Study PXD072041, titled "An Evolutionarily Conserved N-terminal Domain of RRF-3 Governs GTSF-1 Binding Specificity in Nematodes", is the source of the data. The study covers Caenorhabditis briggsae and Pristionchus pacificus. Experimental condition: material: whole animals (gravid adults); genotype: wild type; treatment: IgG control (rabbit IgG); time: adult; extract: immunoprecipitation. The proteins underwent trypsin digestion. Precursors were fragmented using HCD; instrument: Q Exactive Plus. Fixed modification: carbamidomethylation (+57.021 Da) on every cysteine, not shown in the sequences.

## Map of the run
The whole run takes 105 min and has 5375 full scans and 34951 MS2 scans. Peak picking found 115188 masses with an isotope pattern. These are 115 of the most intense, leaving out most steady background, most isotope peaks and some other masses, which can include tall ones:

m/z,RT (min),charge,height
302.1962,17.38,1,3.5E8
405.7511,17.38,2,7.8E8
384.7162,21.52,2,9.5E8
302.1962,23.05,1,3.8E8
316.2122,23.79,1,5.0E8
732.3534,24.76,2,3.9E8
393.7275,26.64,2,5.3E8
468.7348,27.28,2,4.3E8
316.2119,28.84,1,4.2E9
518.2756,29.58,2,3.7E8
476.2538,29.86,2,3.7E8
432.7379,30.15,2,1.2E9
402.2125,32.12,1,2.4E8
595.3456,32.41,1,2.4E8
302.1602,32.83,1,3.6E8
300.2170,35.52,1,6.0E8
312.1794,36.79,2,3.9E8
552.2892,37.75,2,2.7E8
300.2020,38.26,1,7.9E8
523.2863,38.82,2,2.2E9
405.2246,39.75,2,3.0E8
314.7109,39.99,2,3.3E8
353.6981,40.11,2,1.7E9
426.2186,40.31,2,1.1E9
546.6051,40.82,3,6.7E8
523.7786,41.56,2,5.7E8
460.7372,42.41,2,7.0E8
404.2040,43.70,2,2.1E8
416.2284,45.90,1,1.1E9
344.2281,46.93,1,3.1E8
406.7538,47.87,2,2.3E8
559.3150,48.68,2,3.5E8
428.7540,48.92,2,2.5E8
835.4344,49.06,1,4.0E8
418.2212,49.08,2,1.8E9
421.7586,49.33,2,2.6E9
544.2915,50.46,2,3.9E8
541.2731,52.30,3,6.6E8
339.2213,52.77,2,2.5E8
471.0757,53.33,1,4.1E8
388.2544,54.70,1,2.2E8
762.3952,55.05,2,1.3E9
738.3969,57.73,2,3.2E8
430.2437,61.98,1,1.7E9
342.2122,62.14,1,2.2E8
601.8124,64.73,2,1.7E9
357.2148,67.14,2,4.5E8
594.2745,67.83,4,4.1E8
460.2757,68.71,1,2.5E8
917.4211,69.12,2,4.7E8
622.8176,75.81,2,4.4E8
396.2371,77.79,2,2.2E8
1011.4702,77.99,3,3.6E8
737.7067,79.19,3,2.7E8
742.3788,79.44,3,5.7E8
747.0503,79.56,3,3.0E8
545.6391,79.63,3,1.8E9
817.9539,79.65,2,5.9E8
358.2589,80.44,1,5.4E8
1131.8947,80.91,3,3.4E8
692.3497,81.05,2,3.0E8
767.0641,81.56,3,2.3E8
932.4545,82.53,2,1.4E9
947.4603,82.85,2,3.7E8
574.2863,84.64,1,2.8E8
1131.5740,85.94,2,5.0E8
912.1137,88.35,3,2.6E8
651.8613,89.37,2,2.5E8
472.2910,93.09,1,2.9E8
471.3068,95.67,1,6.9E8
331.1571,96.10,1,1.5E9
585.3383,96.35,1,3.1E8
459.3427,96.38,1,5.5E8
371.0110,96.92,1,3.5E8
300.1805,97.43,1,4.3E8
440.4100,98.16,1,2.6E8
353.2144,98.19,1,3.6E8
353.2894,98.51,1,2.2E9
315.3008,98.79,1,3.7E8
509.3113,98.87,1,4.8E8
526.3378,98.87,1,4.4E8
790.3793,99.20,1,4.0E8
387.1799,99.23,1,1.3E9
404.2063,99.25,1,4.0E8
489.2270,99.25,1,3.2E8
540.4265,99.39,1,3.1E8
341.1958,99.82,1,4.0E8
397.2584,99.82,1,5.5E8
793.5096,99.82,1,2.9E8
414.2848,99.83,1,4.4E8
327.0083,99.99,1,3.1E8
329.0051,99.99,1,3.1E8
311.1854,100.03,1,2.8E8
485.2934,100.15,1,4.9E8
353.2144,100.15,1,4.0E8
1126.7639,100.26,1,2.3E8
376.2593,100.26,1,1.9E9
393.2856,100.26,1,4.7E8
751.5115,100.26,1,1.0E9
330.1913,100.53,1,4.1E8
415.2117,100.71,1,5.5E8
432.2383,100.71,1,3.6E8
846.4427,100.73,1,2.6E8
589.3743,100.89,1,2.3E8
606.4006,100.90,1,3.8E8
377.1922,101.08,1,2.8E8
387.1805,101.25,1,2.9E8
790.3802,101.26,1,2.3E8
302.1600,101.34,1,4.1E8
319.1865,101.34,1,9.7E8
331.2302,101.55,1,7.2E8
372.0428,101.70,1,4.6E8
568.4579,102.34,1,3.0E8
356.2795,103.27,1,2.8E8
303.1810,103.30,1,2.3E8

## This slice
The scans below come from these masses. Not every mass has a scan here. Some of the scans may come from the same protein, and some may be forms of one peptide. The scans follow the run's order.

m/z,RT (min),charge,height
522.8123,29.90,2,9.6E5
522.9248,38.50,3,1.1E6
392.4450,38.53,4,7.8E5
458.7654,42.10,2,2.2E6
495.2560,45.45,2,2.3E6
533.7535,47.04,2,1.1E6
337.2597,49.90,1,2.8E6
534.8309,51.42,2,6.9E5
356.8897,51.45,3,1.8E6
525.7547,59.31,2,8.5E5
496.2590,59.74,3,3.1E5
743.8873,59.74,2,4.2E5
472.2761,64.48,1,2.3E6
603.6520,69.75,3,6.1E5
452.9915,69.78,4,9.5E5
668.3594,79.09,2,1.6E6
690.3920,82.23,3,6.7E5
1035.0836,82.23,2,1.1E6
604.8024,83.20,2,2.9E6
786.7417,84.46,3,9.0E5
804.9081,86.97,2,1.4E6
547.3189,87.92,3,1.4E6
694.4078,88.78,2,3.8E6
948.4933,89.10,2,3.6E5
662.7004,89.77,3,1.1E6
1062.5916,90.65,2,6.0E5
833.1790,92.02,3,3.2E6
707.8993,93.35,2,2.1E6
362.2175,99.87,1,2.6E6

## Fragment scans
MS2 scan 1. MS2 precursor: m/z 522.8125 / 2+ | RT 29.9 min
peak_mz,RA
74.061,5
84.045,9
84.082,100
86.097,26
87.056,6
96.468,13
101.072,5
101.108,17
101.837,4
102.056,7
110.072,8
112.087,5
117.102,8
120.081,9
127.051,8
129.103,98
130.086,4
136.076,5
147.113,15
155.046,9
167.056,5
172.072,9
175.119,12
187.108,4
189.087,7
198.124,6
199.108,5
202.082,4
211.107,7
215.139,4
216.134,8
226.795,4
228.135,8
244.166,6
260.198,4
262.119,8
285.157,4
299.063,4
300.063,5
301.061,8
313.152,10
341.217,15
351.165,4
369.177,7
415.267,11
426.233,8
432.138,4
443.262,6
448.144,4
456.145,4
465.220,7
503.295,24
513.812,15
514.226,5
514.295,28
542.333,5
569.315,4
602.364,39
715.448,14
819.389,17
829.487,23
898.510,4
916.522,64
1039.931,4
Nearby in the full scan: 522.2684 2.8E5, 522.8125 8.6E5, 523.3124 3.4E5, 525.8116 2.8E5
Best hit: KSNIVTINR
How sure: 99%
Next best: none
Source protein: 2-hydroxyacyl-CoA lyase 2 (WBGene00100945, A0A2A6C450, Pristionchus pacificus)
Matched peaks: 84.082 (K-NH3 immonium); 916.522 (y8); 602.364 (y5); 514.295 (prec-NH3^2+); 86.097 (L/I immonium); 503.295 (y4); 829.487 (y7); 101.108 (a1); 513.812 (prec-H2O^2+); 715.448 (y6); 175.119 (y1); 415.267 (a4); 313.152 (b3-NH3); 216.134 (b2); 426.233 (b4-NH3); 198.124 (b2-H2O); 443.262 (b4); 87.056 (N immonium); 199.108 (b2-NH3); 542.333 (b5); 74.061 (T immonium); 112.087 (R-NH3 immonium); 898.510 (y8-H2O)

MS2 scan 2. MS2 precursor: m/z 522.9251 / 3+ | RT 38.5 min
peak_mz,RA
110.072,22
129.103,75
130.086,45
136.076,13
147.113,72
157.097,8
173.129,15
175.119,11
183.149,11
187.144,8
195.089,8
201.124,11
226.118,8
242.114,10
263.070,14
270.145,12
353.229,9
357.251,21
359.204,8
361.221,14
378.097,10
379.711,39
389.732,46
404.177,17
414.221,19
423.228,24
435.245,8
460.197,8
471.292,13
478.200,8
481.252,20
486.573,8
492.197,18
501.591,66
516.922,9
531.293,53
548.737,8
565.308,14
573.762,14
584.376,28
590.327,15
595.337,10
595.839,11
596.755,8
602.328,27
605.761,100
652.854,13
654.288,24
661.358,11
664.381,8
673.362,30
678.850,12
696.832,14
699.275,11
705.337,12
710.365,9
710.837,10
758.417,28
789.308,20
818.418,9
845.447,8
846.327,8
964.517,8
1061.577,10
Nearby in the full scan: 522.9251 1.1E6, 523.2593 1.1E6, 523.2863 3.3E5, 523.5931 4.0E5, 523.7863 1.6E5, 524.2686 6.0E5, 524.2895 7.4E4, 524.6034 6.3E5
Best hit: M(+15.99)DDKPADGHLNPLK
How sure: 99%
Next best: none
Source protein: 2-hydroxyacyl-CoA lyase 2 (WBGene00100945, A0A2A6C450, Pristionchus pacificus)
Matched peaks: 605.761 (b11^2+); 129.103 (y1-H2O); 147.113 (y1); 501.591 (prec-CH4SO^3+); 531.293 (y10^2+); 389.732 (y7^2+); 130.086 (y1-NH3); 584.376 (y5); 654.288 (b12^2+); 110.072 (H immonium); 357.251 (y3); 789.308 (b7); 492.197 (b9^2+); 263.070 (b2); 361.221 (y6^2+); 652.854 (y12^2+); 471.292 (y4); 595.839 (y11^2+ 13C); 378.097 (b3); 710.837 (b13^2+); 1061.577 (y10); 595.337 (y11^2+); 516.922 (prec-H2O^3+); 710.365 (y13^2+); 195.089 (internal GH); 846.327 (b8); 596.755 (b11-H2O^2+); 548.737 (b10^2+); 964.517 (y9)
Likely co-fragmented peptide: LSSPATLNSR, 2+, precursor 523.29. Ions: 175.119 (y1); 201.124 (b2); 590.327 (y5); 661.358 (y6); 758.417 (y7); 845.447 (y8)

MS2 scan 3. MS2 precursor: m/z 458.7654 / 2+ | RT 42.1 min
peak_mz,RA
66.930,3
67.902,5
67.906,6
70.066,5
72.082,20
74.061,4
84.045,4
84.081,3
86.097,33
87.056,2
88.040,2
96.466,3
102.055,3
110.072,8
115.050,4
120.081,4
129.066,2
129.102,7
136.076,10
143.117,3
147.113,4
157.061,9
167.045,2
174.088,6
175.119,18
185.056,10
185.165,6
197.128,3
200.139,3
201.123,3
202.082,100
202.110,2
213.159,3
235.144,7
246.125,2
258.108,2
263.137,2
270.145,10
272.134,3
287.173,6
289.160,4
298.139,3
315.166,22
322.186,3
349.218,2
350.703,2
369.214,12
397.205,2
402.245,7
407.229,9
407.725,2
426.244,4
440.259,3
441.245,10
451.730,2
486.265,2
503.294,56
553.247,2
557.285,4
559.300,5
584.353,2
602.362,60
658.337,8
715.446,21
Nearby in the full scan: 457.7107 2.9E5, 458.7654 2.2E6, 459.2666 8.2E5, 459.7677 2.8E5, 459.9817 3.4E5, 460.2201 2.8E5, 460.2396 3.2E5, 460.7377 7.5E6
Against scan 1, this peptide measures about 128.09 Da lighter. Recurring here: scan 1's y1, y4, y5 and y6. Moved by the same mass: scan 1's b4 to 315.166 (b3 here).
Best hit: SNIVTINR
How sure: 99%
Next best: none
Source protein: 2-hydroxyacyl-CoA lyase 2 (WBGene00100945, A0A2A6C450, Pristionchus pacificus)
Matched peaks: 202.082 (b2); 602.362 (y5); 503.294 (y4); 86.097 (L/I immonium); 315.166 (b3); 715.446 (y6); 72.082 (V immonium); 175.119 (y1); 185.056 (b2-NH3); 402.245 (y3); 185.165 (internal IV-CO); 287.173 (a3); 174.088 (a2); 289.160 (y2); 74.061 (T immonium); 213.159 (internal IV); 201.123 (internal VT); 272.134 (y2-NH3); 298.139 (b3-NH3); 87.056 (N immonium); 486.265 (y4-NH3); 584.353 (y5-H2O); 349.218 (y6-H2O^2+); 397.205 (b4-NH3)

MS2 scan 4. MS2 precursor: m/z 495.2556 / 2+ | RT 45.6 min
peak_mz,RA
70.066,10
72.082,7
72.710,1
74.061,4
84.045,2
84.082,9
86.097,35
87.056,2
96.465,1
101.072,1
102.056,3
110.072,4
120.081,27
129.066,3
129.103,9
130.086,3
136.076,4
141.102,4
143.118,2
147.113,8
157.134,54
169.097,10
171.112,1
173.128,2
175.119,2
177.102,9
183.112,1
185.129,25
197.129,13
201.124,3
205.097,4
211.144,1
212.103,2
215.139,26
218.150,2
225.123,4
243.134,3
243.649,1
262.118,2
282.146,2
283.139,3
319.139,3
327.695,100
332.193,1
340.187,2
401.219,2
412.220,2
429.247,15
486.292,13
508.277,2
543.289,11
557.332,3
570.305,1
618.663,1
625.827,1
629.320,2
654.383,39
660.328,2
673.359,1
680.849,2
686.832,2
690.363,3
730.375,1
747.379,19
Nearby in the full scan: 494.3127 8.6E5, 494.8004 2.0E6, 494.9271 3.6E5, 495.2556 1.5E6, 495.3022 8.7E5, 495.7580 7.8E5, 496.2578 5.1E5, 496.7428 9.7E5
Best hit: EIGFNPNAK
How sure: 99%
Next best: none
Source protein: 2-hydroxyacyl-CoA lyase 2 (WBGene00100945, A0A2A6C450, Pristionchus pacificus)
Matched peaks: 86.097 (L/I immonium); 120.081 (F immonium); 215.139 (a2); 747.379 (y7); 429.247 (y4); 543.289 (y5); 70.066 (P immonium); 84.082 (K-NH3 immonium); 129.103 (y1-H2O); 147.113 (y1); 225.123 (b2-H2O); 130.086 (y1-NH3); 201.124 (y2-NH3); 102.056 (a1); 243.134 (b2); 690.363 (y6); 283.139 (internal PNA); 319.139 (internal GFN); 87.056 (N immonium); 84.045 (E-H2O immonium); 282.146 (b3-H2O); 412.220 (y4-NH3); 218.150 (y2); 332.193 (y3)

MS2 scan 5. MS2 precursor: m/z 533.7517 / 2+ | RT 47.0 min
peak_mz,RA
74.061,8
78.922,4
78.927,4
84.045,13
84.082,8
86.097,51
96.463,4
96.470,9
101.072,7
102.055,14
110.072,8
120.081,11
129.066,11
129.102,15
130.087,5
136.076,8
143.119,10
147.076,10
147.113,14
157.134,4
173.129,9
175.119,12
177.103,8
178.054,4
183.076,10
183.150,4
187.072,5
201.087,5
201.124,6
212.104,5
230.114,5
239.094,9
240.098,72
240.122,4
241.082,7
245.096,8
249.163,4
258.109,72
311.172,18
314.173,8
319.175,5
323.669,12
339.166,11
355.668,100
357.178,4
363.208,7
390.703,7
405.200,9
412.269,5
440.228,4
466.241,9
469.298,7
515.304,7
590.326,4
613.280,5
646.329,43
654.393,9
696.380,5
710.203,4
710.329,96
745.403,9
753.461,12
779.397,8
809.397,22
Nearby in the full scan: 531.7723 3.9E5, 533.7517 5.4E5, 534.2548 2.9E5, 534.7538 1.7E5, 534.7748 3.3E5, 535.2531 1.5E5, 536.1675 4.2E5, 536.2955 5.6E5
Best hit: EQVPM(+15.99)FGSR
How sure: 99%
Next best: none
Source protein: 2-hydroxyacyl-CoA lyase 2 (WBGene00100945, A0A2A6C450, Pristionchus pacificus)
Matched peaks: 355.668 (y6^2+); 710.329 (y6); 240.098 (b2-H2O); 258.109 (b2); 646.329 (y6-CH4SO); 809.397 (y7); 102.055 (a1); 84.045 (E-H2O immonium); 175.119 (y1); 323.669 (y6-CH4SO^2+); 120.081 (F immonium); 339.166 (b3-H2O); 466.241 (y4); 405.200 (y7^2+); 745.403 (y7-CH4SO); 245.096 (internal PM(+15.99)); 241.082 (b2-NH3); 101.072 (Q immonium); 613.280 (y5); 319.175 (y3); 230.114 (a2); 357.178 (b3)

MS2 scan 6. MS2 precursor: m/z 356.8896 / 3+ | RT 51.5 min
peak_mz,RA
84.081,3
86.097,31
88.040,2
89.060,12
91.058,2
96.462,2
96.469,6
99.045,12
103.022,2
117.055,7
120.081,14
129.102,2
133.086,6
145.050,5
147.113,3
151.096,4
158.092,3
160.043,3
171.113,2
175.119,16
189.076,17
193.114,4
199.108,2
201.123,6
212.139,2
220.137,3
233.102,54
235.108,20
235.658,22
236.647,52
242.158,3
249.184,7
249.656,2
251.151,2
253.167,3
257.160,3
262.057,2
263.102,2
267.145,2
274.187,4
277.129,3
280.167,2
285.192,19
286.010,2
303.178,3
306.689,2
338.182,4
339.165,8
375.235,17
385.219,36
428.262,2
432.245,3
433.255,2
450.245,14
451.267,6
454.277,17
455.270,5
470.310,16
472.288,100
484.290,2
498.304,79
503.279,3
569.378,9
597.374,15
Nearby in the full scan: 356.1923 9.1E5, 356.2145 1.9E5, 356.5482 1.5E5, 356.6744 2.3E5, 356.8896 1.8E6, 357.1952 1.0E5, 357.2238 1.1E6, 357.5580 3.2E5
Best hit: LRDIVPTVR
How sure: 99%
Next best: none
Source protein: 2-hydroxyacyl-CoA lyase 2 (WBGene00100945, A0A2A6C450, Pristionchus pacificus)
Matched peaks: 472.288 (y4); 498.304 (b4); 236.647 (y4^2+); 385.219 (b3); 86.097 (L/I immonium); 454.277 (y4-H2O); 375.235 (y3); 175.119 (y1); 470.310 (a4); 597.374 (b5); 569.378 (a5); 201.123 (internal TV); 274.187 (y2); 193.114 (b3^2+); 158.092 (y1-NH3); 257.160 (y2-NH3); 253.167 (b2-NH3); 199.108 (internal PT); 88.040 (D immonium); 249.656 (b4^2+); 171.113 (internal PT-CO); 484.290 (internal RDIV)

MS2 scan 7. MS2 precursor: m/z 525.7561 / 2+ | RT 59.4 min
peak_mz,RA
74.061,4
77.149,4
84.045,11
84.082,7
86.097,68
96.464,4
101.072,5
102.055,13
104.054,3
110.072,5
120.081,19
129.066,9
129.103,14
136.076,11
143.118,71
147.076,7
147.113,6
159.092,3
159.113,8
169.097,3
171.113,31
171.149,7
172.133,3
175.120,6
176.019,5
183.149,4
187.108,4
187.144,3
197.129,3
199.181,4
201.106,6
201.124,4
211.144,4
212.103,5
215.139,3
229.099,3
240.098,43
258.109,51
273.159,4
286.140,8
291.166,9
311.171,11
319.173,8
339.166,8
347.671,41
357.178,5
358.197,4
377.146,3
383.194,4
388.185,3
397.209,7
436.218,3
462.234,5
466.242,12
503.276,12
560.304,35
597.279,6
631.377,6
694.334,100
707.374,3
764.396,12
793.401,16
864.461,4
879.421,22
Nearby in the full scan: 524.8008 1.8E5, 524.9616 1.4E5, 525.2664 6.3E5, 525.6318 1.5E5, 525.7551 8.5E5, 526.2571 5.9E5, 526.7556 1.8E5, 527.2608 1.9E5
Relative to scan 5, the neutral mass is about 15.99 Da lighter. Shared peaks include scan 5's b2, b3, y1, y3 and y4. Shifted by that mass, divided by the ion's charge: scan 5's y5 to 597.279, y6 to 694.334, y6^2+ to 347.671, y7 to 793.401, y7^2+ to 397.209.
Best hit: EQVPMFGSR
How sure: 99%
Next best: none
Source protein: 2-hydroxyacyl-CoA lyase 2 (WBGene00100945, A0A2A6C450, Pristionchus pacificus)
Matched peaks: 694.334 (y6); 258.109 (b2); 240.098 (b2-H2O); 347.671 (y6^2+); 120.081 (F immonium); 793.401 (y7); 102.055 (a1); 466.242 (y4); 84.045 (E-H2O immonium); 339.166 (b3-H2O); 319.173 (y3); 397.209 (y7^2+); 175.120 (y1); 201.106 (internal PM-CO); 597.279 (y5); 357.178 (b3); 101.072 (Q immonium); 436.218 (b4-H2O); 197.129 (internal VP); 229.099 (internal PM); 104.054 (M immonium)

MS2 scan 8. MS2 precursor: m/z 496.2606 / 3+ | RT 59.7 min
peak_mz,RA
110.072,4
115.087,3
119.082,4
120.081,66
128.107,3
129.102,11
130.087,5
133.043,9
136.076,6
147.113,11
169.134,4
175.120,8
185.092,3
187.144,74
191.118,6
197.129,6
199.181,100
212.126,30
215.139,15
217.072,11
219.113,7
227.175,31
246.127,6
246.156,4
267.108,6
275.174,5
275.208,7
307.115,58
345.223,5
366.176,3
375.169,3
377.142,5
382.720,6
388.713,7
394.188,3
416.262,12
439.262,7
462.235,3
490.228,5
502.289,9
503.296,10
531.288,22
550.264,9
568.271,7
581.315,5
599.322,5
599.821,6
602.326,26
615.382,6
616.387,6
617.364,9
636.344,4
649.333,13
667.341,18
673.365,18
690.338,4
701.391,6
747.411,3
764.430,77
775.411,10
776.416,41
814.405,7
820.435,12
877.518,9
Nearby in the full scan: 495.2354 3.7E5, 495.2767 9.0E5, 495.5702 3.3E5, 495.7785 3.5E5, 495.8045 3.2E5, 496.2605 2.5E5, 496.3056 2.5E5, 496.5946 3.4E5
Best hit: HEVTTVFAADAVAR
How sure: 99%
Next best: none
Source protein: 2-hydroxyacyl-CoA lyase 2 (WBGene00100945, A0A2A6C450, Pristionchus pacificus)
Matched peaks: 120.081 (F immonium); 602.326 (y6); 531.288 (y5); 673.365 (y7); 667.341 (b6); 649.333 (b6-H2O); 416.262 (y4); 820.435 (y8); 550.264 (b5-H2O); 175.120 (y1); 568.271 (b5); 814.405 (b7); 267.108 (b2); 345.223 (y3); 110.072 (H immonium); 246.156 (y2); 366.176 (b3)

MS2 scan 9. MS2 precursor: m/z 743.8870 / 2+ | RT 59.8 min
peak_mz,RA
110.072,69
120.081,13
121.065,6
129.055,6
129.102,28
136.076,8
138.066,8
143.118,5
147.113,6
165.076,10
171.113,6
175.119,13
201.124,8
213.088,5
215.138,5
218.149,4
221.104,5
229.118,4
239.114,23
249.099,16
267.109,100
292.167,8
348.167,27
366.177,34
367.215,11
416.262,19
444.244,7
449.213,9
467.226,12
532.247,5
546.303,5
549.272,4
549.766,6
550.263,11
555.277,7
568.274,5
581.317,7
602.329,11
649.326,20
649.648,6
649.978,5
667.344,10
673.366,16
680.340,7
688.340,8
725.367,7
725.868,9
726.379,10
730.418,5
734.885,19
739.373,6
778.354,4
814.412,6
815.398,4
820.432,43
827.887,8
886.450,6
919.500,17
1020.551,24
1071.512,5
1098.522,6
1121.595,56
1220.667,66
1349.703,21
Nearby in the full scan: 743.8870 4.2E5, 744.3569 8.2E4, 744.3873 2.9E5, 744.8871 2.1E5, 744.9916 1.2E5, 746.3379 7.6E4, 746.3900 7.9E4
The same neutral mass as scan 8, at another charge and at about the same time. Shared peaks include scan 8's b5, b6, b7, y1, y4, y6, y7 and y8.
Best hit: HEVTTVFAADAVAR
How sure: 99%
Next best: none
Source protein: 2-hydroxyacyl-CoA lyase 2 (WBGene00100945, A0A2A6C450, Pristionchus pacificus)
Matched peaks: 267.109 (b2); 110.072 (H immonium); 1220.667 (y12); 1121.595 (y11); 820.432 (y8); 366.177 (b3); 348.167 (b3-H2O); 1020.551 (y10); 239.114 (a2); 1349.703 (y13); 649.326 (b6-H2O); 416.262 (y4); 734.885 (prec-H2O^2+); 919.500 (y9); 249.099 (b2-H2O); 673.366 (y7); 175.119 (y1); 120.081 (F immonium); 467.226 (b4); 602.329 (y6); 550.263 (b5-H2O); 667.344 (b6); 449.213 (b4-H2O); 201.124 (internal VT); 171.113 (internal AV); 814.412 (b7); 1071.512 (b10); 568.274 (b5); 143.118 (internal AV-CO); 229.118 (internal EV)

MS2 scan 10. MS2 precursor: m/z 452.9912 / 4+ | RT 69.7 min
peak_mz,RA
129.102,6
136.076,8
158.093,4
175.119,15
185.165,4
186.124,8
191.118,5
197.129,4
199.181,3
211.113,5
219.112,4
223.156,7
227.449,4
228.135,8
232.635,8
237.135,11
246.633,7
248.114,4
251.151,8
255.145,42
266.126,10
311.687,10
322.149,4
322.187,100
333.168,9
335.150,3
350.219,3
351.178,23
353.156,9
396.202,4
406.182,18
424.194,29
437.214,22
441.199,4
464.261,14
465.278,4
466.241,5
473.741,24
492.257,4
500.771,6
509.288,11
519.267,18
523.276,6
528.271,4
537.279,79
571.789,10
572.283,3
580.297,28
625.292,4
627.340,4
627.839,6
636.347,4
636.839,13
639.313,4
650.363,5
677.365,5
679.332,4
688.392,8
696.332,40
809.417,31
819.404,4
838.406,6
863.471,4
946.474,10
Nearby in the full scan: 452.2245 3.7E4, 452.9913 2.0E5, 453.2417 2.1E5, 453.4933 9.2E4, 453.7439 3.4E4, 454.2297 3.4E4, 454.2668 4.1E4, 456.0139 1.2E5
Best hit: AGHSALINVHIGTTDFR
How sure: 99%
Next best: none
Source protein: 2-hydroxyacyl-CoA lyase 2 (WBGene00100945, A0A2A6C450, Pristionchus pacificus)
Matched peaks: 322.187 (y2); 537.279 (b6); 696.332 (y6); 809.417 (y7); 424.194 (b5); 580.297 (y10^2+); 473.741 (y8^2+); 351.178 (internal NVH); 437.214 (y3); 406.182 (b5-H2O); 519.267 (b6-H2O); 175.119 (y1); 464.261 (internal INVH); 636.839 (y11^2+); 509.288 (a6); 237.135 (internal VH); 946.474 (y8); 266.126 (b3); 571.789 (y10-NH3^2+); 353.156 (b4); 251.151 (internal HI); 228.135 (internal IN); 223.156 (internal HI-CO); 627.839 (b13-NH3^2+); 500.771 (b10^2+); 523.276 (y9^2+); 650.363 (b7); 396.202 (y7-H2O^2+); 219.112 (y3^2+); 639.313 (y5); 248.114 (b3-H2O); 158.093 (y1-NH3); 627.340 (b13-H2O^2+); 492.257 (b10-NH3^2+); 636.347 (b13^2+); 863.471 (b9); 335.150 (b4-H2O); 350.219 (internal VHI)

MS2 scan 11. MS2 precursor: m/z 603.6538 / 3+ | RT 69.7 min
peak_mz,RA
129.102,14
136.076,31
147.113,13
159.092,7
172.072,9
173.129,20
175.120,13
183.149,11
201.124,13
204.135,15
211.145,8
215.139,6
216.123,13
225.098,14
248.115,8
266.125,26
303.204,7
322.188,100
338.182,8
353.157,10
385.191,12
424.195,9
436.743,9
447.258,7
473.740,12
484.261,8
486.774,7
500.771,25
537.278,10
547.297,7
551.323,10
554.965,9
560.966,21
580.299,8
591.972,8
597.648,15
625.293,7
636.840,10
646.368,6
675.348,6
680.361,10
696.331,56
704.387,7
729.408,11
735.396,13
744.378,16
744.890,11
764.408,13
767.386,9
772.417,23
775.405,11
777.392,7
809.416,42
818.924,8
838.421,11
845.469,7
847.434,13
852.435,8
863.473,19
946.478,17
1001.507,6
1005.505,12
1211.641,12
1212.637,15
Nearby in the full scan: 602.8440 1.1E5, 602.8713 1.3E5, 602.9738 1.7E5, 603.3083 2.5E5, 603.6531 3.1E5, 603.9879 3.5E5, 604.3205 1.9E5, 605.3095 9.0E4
The same neutral mass as scan 10, at another charge and at about the same time. Shared peaks include that scan's y1, y2, y6, y7, y8, y8^2+, y10^2+ and y11^2+.
Best hit: AGHSALINVHIGTTDFR
How sure: 99%
Next best: none
Source protein: 2-hydroxyacyl-CoA lyase 2 (WBGene00100945, A0A2A6C450, Pristionchus pacificus)
Matched peaks: 322.188 (y2); 696.331 (y6); 809.416 (y7); 266.125 (b3); 500.771 (b10^2+); 772.417 (y14^2+); 560.966 (y15^3+); 863.473 (b9); 946.478 (y8); 744.378 (b15^2+); 597.648 (prec-H2O^3+); 225.098 (internal HS); 764.408 (b8); 175.120 (y1); 473.740 (y8^2+); 537.278 (b6); 636.840 (y11^2+); 353.157 (b4); 424.195 (b5); 248.115 (b3-H2O); 580.299 (y10^2+); 845.469 (b9-H2O)

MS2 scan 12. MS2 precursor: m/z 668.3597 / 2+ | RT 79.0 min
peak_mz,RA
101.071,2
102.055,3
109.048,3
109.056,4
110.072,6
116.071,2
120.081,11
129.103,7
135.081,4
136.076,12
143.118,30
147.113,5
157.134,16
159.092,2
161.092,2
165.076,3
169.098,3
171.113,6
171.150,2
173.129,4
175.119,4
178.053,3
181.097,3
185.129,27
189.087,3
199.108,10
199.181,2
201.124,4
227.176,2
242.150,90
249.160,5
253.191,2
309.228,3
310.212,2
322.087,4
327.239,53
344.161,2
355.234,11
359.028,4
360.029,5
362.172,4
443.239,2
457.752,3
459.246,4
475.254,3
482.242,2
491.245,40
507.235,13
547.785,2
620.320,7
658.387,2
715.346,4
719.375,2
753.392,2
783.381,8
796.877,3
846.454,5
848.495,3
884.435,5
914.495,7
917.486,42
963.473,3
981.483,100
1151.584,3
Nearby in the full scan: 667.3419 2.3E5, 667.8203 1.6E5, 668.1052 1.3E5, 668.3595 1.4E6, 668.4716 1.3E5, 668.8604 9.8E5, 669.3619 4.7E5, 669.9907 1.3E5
Best hit: ALGIPTYLGGM(+15.99)AR
How sure: 99%
Next best: none
Source protein: 2-hydroxyacyl-CoA lyase 2 (WBGene00100945, A0A2A6C450, Pristionchus pacificus)
Matched peaks: 981.483 (y9); 242.150 (b3); 327.239 (a4); 917.486 (y9-CH4SO); 491.245 (y9^2+); 143.118 (internal LG-CO); 185.129 (b2); 157.134 (a2); 507.235 (y5); 136.076 (Y immonium); 355.234 (b4); 199.108 (internal PT); 783.381 (y7); 620.320 (y6); 171.113 (internal LG); 884.435 (y8); 175.119 (y1); 362.172 (internal PTY); 459.246 (y9-CH4SO^2+); 963.473 (y9-H2O); 181.097 (internal PT-H2O); 475.254 (internal IPTY); 1151.584 (y11); 443.239 (y5-CH4SO); 344.161 (internal PTY-H2O); 547.785 (y10^2+); 482.242 (y9-H2O^2+)

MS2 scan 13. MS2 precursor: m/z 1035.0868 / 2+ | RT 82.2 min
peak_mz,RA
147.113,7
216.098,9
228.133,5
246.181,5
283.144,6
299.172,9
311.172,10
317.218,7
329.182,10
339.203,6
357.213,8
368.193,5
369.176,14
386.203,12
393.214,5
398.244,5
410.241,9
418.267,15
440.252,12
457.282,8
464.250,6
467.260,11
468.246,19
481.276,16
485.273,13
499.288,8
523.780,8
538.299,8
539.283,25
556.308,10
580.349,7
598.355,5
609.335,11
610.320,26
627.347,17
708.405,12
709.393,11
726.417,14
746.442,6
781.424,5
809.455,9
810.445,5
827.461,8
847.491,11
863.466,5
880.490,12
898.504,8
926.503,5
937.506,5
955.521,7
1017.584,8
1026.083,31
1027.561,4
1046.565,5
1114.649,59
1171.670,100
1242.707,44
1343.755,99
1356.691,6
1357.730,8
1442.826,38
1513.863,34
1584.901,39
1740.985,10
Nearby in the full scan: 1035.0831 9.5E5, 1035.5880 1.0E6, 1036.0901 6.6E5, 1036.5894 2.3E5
Best hit: QSIGVAAVTAGPGLTNTITAVK
How sure: 99%
Next best: none
Source protein: 2-hydroxyacyl-CoA lyase 2 (WBGene00100945, A0A2A6C450, Pristionchus pacificus)
Matched peaks: 1171.670 (y12); 1343.755 (y14); 1114.649 (y11); 1242.707 (y13); 1584.901 (y17); 1442.826 (y15); 1513.863 (y16); 1026.083 (prec-H2O^2+); 610.320 (b7-NH3); 539.283 (b6-NH3); 468.246 (b5-NH3); 627.347 (b7); 418.267 (y4); 726.417 (b8); 369.176 (b4-NH3); 485.273 (b5); 386.203 (b4); 880.490 (b10-H2O); 708.405 (b8-H2O); 709.393 (b8-NH3); 467.260 (b5-H2O); 847.491 (y8); 609.335 (b7-H2O); 329.182 (b3); 1740.985 (y19); 311.172 (b3-H2O); 556.308 (b6); 809.455 (b9-H2O); 216.098 (b2); 299.172 (internal GVAA); 538.299 (b6-H2O); 898.504 (b10); 827.461 (b9); 357.213 (internal SIGV); 955.521 (b11); 317.218 (y3); 147.113 (y1); 746.442 (y7); 937.506 (b11-H2O); 246.181 (y2); 228.133 (internal GVA); 810.445 (b9-NH3); 368.193 (b4-H2O)

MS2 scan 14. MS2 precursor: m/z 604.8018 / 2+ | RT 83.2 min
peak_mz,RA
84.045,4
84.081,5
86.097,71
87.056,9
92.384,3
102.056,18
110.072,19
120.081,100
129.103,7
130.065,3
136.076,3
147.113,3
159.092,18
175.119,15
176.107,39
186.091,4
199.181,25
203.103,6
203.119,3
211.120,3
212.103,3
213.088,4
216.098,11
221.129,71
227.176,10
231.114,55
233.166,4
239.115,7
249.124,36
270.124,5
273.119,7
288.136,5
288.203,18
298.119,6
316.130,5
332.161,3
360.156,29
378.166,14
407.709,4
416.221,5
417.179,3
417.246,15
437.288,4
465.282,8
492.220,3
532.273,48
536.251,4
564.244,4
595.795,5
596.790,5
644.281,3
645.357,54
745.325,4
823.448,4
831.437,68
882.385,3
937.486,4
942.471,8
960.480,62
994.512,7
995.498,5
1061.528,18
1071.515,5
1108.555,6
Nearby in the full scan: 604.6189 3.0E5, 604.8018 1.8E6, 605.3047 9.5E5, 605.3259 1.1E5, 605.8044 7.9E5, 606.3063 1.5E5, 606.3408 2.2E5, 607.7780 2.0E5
Best hit: FTEWIDELR
How sure: 99%
Next best: none
Source protein: 2-hydroxyacyl-CoA lyase 2 (WBGene00100945, A0A2A6C450, Pristionchus pacificus)
Matched peaks: 120.081 (F immonium); 86.097 (L/I immonium); 221.129 (a2); 831.437 (y6); 960.480 (y7); 231.114 (b2-H2O); 645.357 (y5); 532.273 (y4); 249.124 (b2); 360.156 (b3-H2O); 288.203 (y2); 1061.528 (y8); 102.056 (E immonium); 159.092 (W immonium); 175.119 (y1); 417.246 (y3); 378.166 (b3); 942.471 (y7-H2O); 298.119 (internal EW-H2O); 316.130 (internal EW); 416.221 (y6^2+); 288.136 (internal EW-CO); 595.795 (prec-H2O^2+); 536.251 (a4); 564.244 (b4); 407.709 (y6-NH3^2+); 84.045 (E-H2O immonium); 417.179 (internal TEW)

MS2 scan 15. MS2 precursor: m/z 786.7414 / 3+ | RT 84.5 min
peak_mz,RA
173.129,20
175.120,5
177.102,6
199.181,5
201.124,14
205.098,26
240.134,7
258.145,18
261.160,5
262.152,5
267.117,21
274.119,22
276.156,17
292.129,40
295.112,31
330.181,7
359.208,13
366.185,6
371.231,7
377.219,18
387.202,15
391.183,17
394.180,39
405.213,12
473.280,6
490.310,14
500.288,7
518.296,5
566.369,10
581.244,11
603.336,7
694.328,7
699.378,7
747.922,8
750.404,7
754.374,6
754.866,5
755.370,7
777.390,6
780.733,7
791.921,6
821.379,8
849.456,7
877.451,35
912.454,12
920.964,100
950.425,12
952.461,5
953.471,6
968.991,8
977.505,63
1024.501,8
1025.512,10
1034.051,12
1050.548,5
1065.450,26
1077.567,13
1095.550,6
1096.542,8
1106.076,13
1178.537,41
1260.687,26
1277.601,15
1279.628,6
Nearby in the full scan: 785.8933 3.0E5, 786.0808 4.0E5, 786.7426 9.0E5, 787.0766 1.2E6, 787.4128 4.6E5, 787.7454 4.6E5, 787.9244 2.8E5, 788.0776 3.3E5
Best hit: FGSLLSGNGQHPLSNVFLVDEK
How sure: 99%
Next best: none
Source protein: 2-hydroxyacyl-CoA lyase 2 (WBGene00100945, A0A2A6C450, Pristionchus pacificus)
Matched peaks: 920.964 (y17^2+); 977.505 (y18^2+); 292.129 (b3); 877.451 (y16^2+); 1260.687 (y11); 205.098 (b2); 274.119 (b3-H2O); 173.129 (internal SL-CO); 377.219 (a4); 258.145 (y2-H2O); 276.156 (y2); 391.183 (y3); 387.202 (b4-H2O); 201.124 (internal SL); 1106.076 (y21^2+); 1077.567 (y20^2+); 405.213 (b4); 1034.051 (y19^2+); 912.454 (y17-NH3^2+); 968.991 (y18-NH3^2+); 500.288 (b5-H2O); 699.378 (y12^2+); 603.336 (y5); 750.404 (y6); 780.733 (prec-H2O^3+); 371.231 (internal GSLL); 755.370 (b15^2+); 177.102 (a2); 791.921 (y14^2+); 261.160 (internal FL); 518.296 (b5); 1050.548 (y9)
Likely co-fragmented peptide: M(+15.99)FVLDEADEMLSR, 2+, precursor 786.36. Ions: 175.120 (y1); 262.152 (y2); 295.112 (b2); 394.180 (b3); 821.379 (y7); 950.425 (y8); 1065.450 (y9); 1178.537 (y10); 1277.601 (y11)

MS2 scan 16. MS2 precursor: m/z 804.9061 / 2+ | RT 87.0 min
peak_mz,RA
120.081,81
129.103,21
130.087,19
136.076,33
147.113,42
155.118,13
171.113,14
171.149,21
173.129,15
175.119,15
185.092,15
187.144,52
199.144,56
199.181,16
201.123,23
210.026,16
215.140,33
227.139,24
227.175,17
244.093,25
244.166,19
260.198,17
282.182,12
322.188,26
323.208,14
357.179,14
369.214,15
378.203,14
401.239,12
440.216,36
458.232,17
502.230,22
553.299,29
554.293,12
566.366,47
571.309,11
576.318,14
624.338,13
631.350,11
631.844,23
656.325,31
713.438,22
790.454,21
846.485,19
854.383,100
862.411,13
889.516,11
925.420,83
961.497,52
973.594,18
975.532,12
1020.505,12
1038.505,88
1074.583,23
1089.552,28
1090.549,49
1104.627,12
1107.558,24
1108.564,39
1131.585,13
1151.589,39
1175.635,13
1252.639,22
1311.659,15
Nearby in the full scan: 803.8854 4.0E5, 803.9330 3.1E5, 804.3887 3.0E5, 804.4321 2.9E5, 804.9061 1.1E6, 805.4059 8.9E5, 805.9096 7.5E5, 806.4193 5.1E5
Best hit: GADLTILAGTVCDFR
How sure: 99%
Next best: none
Source protein: 2-hydroxyacyl-CoA lyase 2 (WBGene00100945, A0A2A6C450, Pristionchus pacificus)
Matched peaks: 854.383 (y7); 1038.505 (y9); 925.420 (y8); 120.081 (F immonium); 1151.589 (y10); 440.216 (b5-H2O); 553.299 (b6-H2O); 322.188 (y2); 244.093 (b3); 1252.639 (y11); 175.119 (y1); 357.179 (b4); 571.309 (b6)

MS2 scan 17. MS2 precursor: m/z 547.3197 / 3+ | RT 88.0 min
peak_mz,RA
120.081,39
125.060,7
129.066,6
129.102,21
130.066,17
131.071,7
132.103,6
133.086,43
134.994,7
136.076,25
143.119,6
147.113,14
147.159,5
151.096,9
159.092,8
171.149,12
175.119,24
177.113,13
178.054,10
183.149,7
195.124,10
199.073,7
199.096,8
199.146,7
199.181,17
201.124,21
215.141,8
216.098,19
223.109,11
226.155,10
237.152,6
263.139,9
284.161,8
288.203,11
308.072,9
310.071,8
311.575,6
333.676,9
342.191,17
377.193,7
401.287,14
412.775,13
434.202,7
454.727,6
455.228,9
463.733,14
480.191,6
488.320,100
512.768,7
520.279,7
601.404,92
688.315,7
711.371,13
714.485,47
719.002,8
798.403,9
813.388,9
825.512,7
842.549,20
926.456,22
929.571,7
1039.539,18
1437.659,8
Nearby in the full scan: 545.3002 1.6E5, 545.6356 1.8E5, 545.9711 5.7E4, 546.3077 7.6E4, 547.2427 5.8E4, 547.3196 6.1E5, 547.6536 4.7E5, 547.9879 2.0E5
Best hit: PKEDQLSQLISLIR
How sure: 99%
Next best: none
Source protein: 2-hydroxyacyl-CoA lyase 2 (WBGene00100945, A0A2A6C450, Pristionchus pacificus)
Matched peaks: 488.320 (y4); 601.404 (y5); 714.485 (y6); 175.119 (y1); 926.456 (b8); 201.124 (internal LS); 842.549 (y7); 216.098 (internal SQ); 1039.539 (b9); 401.287 (y3); 463.733 (b8^2+); 412.775 (y7-H2O^2+); 711.371 (b6); 288.203 (y2); 226.155 (b2); 798.403 (b7); 455.228 (b8-NH3^2+); 929.571 (y8); 520.279 (b9^2+); 825.512 (y7-NH3); 454.727 (b8-H2O^2+)

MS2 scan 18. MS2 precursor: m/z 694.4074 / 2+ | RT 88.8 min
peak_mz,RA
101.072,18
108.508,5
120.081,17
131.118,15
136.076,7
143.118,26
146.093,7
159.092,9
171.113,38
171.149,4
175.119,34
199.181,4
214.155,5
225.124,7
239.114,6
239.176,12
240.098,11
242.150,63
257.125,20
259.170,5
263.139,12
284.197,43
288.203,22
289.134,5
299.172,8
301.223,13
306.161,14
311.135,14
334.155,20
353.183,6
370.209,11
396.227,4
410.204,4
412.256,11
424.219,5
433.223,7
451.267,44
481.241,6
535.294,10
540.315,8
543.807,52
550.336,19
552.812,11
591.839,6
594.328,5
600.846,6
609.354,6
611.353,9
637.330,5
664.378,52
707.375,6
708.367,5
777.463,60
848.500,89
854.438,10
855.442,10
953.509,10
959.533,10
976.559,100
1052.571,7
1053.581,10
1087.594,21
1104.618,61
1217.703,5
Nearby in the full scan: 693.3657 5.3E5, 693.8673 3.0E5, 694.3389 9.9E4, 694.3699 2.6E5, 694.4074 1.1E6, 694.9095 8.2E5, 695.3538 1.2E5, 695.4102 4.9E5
Best hit: GLIQQALNVYLR
How sure: 99%
Next best: none
Source protein: 2-hydroxyacyl-CoA lyase 2 (WBGene00100945, A0A2A6C450, Pristionchus pacificus)
Matched peaks: 976.559 (y8); 848.500 (y7); 242.150 (internal IQ); 1104.618 (y9); 777.463 (y6); 664.378 (y5); 451.267 (y3); 284.197 (b3); 171.113 (b2); 175.119 (y1); 143.118 (a2); 288.203 (y2); 1087.594 (y9-NH3); 257.125 (internal QQ); 550.336 (y4); 101.072 (Q immonium); 263.139 (internal VY); 552.812 (y9^2+); 412.256 (b4); 370.209 (internal IQQ); 959.533 (y8-NH3); 611.353 (b6); 540.315 (b5); 299.172 (internal ALN); 136.076 (Y immonium); 609.354 (y10^2+); 600.846 (y10-NH3^2+); 594.328 (b6-NH3); 214.155 (internal IQ-CO); 1217.703 (y10)

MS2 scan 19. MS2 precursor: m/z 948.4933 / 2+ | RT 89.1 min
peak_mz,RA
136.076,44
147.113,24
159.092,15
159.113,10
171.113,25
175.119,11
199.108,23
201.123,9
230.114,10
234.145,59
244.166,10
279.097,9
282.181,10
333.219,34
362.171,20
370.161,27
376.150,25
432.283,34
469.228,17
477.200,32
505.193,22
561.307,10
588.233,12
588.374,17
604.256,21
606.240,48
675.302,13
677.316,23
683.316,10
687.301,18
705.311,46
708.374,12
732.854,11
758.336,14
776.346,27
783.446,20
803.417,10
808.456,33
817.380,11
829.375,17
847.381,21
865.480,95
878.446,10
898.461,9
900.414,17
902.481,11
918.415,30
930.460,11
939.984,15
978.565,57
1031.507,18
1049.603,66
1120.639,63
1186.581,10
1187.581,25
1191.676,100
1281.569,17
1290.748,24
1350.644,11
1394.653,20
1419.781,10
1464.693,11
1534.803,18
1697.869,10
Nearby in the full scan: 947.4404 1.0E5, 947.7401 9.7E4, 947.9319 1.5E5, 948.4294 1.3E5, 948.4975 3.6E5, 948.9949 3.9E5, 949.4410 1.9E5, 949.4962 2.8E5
Best hit: TPYDEVAAALGGYGVVVSK
How sure: 99%
Next best: none
Source protein: 2-hydroxyacyl-CoA lyase 2 (WBGene00100945, A0A2A6C450, Pristionchus pacificus)
Matched peaks: 1191.676 (y13); 865.480 (y9); 1049.603 (y11); 1120.639 (y12); 234.145 (y2); 978.565 (y10); 606.240 (b5); 705.311 (b6); 136.076 (Y immonium); 333.219 (y3); 432.283 (y4); 808.456 (y8); 477.200 (b4); 918.415 (b9); 776.346 (b7); 376.150 (internal PYD); 171.113 (a2); 1290.748 (y14); 147.113 (y1); 199.108 (b2); 677.316 (a6); 505.193 (internal PYDE); 847.381 (b8); 362.171 (b3); 687.301 (b6-H2O); 1031.507 (b10); 1534.803 (y16); 829.375 (b8-H2O); 588.374 (y6); 900.414 (b9-H2O); 939.984 (prec-NH3^2+); 758.336 (b7-H2O); 675.302 (internal PYDEVA); 588.233 (b5-H2O); 1464.693 (b15); 1697.869 (y17); 1419.781 (y15); 279.097 (internal YD)

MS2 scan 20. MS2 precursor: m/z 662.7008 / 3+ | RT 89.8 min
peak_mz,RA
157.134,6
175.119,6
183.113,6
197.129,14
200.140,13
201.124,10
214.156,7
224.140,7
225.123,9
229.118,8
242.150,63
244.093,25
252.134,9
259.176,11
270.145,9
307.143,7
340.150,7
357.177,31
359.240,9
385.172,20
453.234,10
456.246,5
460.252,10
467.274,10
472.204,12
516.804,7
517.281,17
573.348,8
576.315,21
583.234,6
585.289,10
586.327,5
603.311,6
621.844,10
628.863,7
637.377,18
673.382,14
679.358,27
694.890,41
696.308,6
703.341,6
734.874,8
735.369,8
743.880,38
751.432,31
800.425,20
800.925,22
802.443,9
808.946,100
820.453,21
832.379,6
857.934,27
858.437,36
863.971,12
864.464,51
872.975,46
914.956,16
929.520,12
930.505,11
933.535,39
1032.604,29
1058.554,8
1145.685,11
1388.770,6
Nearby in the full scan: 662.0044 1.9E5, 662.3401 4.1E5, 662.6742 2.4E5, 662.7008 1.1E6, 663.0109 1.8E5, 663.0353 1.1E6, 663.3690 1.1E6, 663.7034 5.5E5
Best hit: GALQDIDQLVLFRPLCK
How sure: 99%
Next best: none
Source protein: 2-hydroxyacyl-CoA lyase 2 (WBGene00100945, A0A2A6C450, Pristionchus pacificus)
Matched peaks: 808.946 (y13^2+); 242.150 (b3); 864.464 (y14-NH3^2+); 872.975 (y14^2+); 694.890 (y11^2+); 933.535 (y7); 357.177 (internal LQD); 751.432 (y12^2+); 1032.604 (y8); 244.093 (internal QD); 800.925 (y13-NH3^2+ 13C); 820.453 (y6); 800.425 (y13-NH3^2+); 637.377 (y10^2+); 517.281 (y4); 673.382 (y5); 472.204 (internal QDID); 863.971 (y14-H2O^2+); 929.520 (y15^2+); 1145.685 (y9); 201.124 (internal DI-CO); 467.274 (y7^2+); 573.348 (y9^2+); 229.118 (internal DI); 214.156 (a3); 224.140 (b3-H2O); 307.143 (y2); 628.863 (y10-NH3^2+); 516.804 (y8^2+); 1388.770 (y11); 456.246 (internal DQLV)

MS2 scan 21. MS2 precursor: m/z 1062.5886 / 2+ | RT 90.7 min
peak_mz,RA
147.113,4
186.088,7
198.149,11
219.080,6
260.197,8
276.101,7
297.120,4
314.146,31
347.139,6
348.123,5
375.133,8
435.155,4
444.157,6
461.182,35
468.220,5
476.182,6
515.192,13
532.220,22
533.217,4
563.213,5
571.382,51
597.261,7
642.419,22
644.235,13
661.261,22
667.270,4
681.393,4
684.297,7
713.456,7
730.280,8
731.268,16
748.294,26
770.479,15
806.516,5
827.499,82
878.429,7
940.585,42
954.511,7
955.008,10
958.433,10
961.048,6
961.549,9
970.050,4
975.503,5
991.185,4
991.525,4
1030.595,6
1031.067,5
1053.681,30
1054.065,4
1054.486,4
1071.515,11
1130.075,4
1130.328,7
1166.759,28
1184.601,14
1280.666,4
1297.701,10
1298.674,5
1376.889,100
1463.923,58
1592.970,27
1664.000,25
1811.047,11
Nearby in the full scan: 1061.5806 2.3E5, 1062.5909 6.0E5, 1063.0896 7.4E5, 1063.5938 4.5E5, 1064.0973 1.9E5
Best hit: NAQM(+15.99)AESPILLIGGAAPTLLK
How sure: 90%
Next best: NAQM(+15.99)AESPLLLIGGAAPTLLK (10%)
Leucine and isoleucine cannot be told apart here.
Source protein: 2-hydroxyacyl-CoA lyase 2 (WBGene00100945, A0A2A6C450, Pristionchus pacificus)
Matched peaks (first sequence): 1376.889 (y14); 827.499 (y9); 1463.923 (y15); 571.382 (y5); 940.585 (y10); 461.182 (b4); 314.146 (b3); 1166.759 (y12); 1592.970 (y16); 748.294 (b7); 1664.000 (y17); 532.220 (b5); 642.419 (y6); 661.261 (b6); 731.268 (b7-NH3); 770.479 (y8); 1184.601 (b11); 644.235 (b6-NH3); 515.192 (b5-NH3); 1811.047 (y18); 1071.515 (b10); 958.433 (b9); 961.549 (y19-H2O^2+ 13C); 730.280 (b7-H2O); 260.197 (y2); 186.088 (b2); 597.261 (b6-CH4SO); 684.297 (b7-CH4SO); 276.101 (internal QM(+15.99)); 713.456 (y7); 347.139 (internal AQM(+15.99)); 444.157 (b4-NH3); 961.048 (y19-H2O^2+); 1030.595 (prec-CH4SO^2+); 476.182 (internal QM(+15.99)AE); 219.080 (internal M(+15.99)A); 348.123 (internal M(+15.99)AE); 468.220 (b5-CH4SO); 297.120 (b3-NH3); 435.155 (internal M(+15.99)AES); 147.113 (y1); 1280.666 (b12-NH3); 1054.486 (b10-NH3); 970.050 (y19^2+)

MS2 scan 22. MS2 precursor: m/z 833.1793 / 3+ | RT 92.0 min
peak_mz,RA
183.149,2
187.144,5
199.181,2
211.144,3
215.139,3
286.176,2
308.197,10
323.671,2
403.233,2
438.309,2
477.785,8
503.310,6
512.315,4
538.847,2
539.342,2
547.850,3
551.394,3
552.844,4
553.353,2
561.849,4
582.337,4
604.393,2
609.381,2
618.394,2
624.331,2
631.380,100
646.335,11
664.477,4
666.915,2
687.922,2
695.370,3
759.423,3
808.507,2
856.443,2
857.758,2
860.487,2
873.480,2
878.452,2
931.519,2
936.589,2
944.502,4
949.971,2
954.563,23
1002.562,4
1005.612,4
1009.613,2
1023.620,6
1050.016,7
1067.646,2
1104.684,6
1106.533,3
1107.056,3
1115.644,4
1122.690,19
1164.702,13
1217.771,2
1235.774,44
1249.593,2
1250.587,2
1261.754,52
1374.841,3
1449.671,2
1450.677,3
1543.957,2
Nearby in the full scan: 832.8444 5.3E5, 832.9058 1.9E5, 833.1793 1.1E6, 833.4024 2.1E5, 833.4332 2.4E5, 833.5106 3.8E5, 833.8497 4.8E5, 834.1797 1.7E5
Best hit: KPVLLLGSQSVLPPIPAAELAAAIK at M+1
How sure: 90%
Next best: none
Source protein: 2-hydroxyacyl-CoA lyase 2 (WBGene00100945, A0A2A6C450, Pristionchus pacificus)
Matched peaks: 631.380 (y13^2+); 1261.754 (y13); 1235.774 (b12); 954.563 (y10); 1122.690 (b11); 1164.702 (y12); 308.197 (b3-NH3); 477.785 (y10^2+); 503.310 (b10-H2O^2+); 1023.620 (b10); 1104.684 (b11-H2O); 561.849 (b11^2+); 1005.612 (b10-H2O); 552.844 (b11-H2O^2+); 664.477 (b6); 512.315 (b10^2+); 551.394 (b5); 1374.841 (y14); 211.144 (b4-NH3^2+); 1217.771 (b12-H2O); 936.589 (b9); 438.309 (b4); 609.381 (b12-H2O^2+); 666.915 (b13^2+); 618.394 (b12^2+); 687.922 (y14^2+); 1067.646 (y11)

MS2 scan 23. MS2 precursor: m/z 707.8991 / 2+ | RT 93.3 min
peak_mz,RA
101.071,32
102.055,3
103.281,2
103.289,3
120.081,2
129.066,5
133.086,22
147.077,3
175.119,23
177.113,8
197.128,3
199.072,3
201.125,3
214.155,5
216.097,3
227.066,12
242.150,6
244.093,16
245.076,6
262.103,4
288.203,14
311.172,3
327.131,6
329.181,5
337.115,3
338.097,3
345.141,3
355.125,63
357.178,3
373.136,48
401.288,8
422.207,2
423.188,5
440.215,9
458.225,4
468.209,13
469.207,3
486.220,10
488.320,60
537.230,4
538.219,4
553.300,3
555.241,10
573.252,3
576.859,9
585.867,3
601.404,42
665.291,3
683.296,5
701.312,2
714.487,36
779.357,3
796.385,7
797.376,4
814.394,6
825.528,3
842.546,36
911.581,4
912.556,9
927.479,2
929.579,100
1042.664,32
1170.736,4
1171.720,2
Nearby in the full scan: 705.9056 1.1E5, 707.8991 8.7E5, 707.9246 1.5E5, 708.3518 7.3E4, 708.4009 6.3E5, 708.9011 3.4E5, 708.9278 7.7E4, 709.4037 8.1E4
Compared with scan 17, the neutral mass is about 225.15 Da lighter. Recurring here: scan 17's y1, y2, y3, y4, y5, y6, y7 and y8. Moved by the same mass: scan 17's b6 to 486.220 (b4 here), b7 to 573.252 (b5 here), b8 to 701.312 (b6 here), b9 to 814.394 (b7 here).
Best hit: EDQLSQLISLIR
How sure: 99%
Next best: none
Source protein: 2-hydroxyacyl-CoA lyase 2 (WBGene00100945, A0A2A6C450, Pristionchus pacificus)
Matched peaks: 929.579 (y8); 355.125 (b3-H2O); 488.320 (y4); 373.136 (b3); 601.404 (y5); 842.546 (y7); 714.487 (y6); 1042.664 (y9); 101.071 (Q immonium); 175.119 (y1); 244.093 (internal DQ); 288.203 (y2); 468.209 (b4-H2O); 227.066 (b2-H2O); 486.220 (b4); 555.241 (b5-H2O); 576.859 (y10-H2O^2+); 912.556 (y8-NH3); 401.288 (y3); 796.385 (b7-H2O); 814.394 (b7); 242.150 (internal QL); 245.076 (b2); 329.181 (internal QLS); 683.296 (b6-H2O); 214.155 (internal QL-CO); 458.225 (a4); 797.376 (b7-NH3); 825.528 (y7-NH3); 102.055 (a1); 345.141 (a3); 216.097 (internal SQ); 201.125 (internal LS); 311.172 (internal QLS-H2O); 585.867 (y10^2+); 357.178 (internal DQL); 573.252 (b5); 701.312 (b6); 927.479 (b8)

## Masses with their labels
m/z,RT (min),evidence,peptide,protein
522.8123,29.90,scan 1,KSNIVTINR,2-hydroxyacyl-CoA lyase 2 (A0A2A6C450)
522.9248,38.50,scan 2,M(+15.99)DDKPADGHLNPLK,2-hydroxyacyl-CoA lyase 2 (A0A2A6C450)
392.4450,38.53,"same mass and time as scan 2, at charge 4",M(+15.99)DDKPADGHLNPLK,2-hydroxyacyl-CoA lyase 2 (A0A2A6C450)
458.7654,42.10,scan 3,SNIVTINR,2-hydroxyacyl-CoA lyase 2 (A0A2A6C450)
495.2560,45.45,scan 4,EIGFNPNAK,2-hydroxyacyl-CoA lyase 2 (A0A2A6C450)
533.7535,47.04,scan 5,EQVPM(+15.99)FGSR,2-hydroxyacyl-CoA lyase 2 (A0A2A6C450)
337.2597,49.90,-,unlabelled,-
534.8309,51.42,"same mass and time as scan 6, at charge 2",LRDIVPTVR,2-hydroxyacyl-CoA lyase 2 (A0A2A6C450)
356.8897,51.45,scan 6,LRDIVPTVR,2-hydroxyacyl-CoA lyase 2 (A0A2A6C450)
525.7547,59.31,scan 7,EQVPMFGSR,2-hydroxyacyl-CoA lyase 2 (A0A2A6C450)
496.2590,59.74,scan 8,HEVTTVFAADAVAR,2-hydroxyacyl-CoA lyase 2 (A0A2A6C450)
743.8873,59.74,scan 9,HEVTTVFAADAVAR,2-hydroxyacyl-CoA lyase 2 (A0A2A6C450)
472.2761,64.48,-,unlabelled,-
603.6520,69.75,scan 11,AGHSALINVHIGTTDFR,2-hydroxyacyl-CoA lyase 2 (A0A2A6C450)
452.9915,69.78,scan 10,AGHSALINVHIGTTDFR,2-hydroxyacyl-CoA lyase 2 (A0A2A6C450)
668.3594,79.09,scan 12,ALGIPTYLGGM(+15.99)AR,2-hydroxyacyl-CoA lyase 2 (A0A2A6C450)
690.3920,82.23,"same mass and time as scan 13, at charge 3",QSIGVAAVTAGPGLTNTITAVK,2-hydroxyacyl-CoA lyase 2 (A0A2A6C450)
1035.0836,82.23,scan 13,QSIGVAAVTAGPGLTNTITAVK,2-hydroxyacyl-CoA lyase 2 (A0A2A6C450)
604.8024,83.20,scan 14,FTEWIDELR,2-hydroxyacyl-CoA lyase 2 (A0A2A6C450)
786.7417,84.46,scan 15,FGSLLSGNGQHPLSNVFLVDEK,2-hydroxyacyl-CoA lyase 2 (A0A2A6C450)
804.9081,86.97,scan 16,GADLTILAGTVCDFR,2-hydroxyacyl-CoA lyase 2 (A0A2A6C450)
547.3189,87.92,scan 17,PKEDQLSQLISLIR,2-hydroxyacyl-CoA lyase 2 (A0A2A6C450)
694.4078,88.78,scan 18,GLIQQALNVYLR,2-hydroxyacyl-CoA lyase 2 (A0A2A6C450)
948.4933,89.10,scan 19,TPYDEVAAALGGYGVVVSK,2-hydroxyacyl-CoA lyase 2 (A0A2A6C450)
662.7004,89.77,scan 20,GALQDIDQLVLFRPLCK,2-hydroxyacyl-CoA lyase 2 (A0A2A6C450)
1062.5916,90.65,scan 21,NAQM(+15.99)AESPILLIGGAAPTLLK,2-hydroxyacyl-CoA lyase 2 (A0A2A6C450)
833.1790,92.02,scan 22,KPVLLLGSQSVLPPIPAAELAAAIK at M+1,2-hydroxyacyl-CoA lyase 2 (A0A2A6C450)
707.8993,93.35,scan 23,EDQLSQLISLIR,2-hydroxyacyl-CoA lyase 2 (A0A2A6C450)
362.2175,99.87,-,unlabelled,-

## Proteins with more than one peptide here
- Scans 1, 2, 3, 4, 5, 6, 7, 8, 9, 10, 11, 12, 13, 14, 15, 16, 17, 18, 19, 20, 21, 22 and 23: 20 peptides of 2-hydroxyacyl-CoA lyase 2 (WBGene00100945, A0A2A6C450, Pristionchus pacificus). These scans cover residues 31-52, 100-113, 116-158, 161-177, 185-193, 225-245, 272-285, 289-326, 347-361, 371-379, 420-428, 442-455, 563-571, 579-597 and 616-632 of its 638 residues.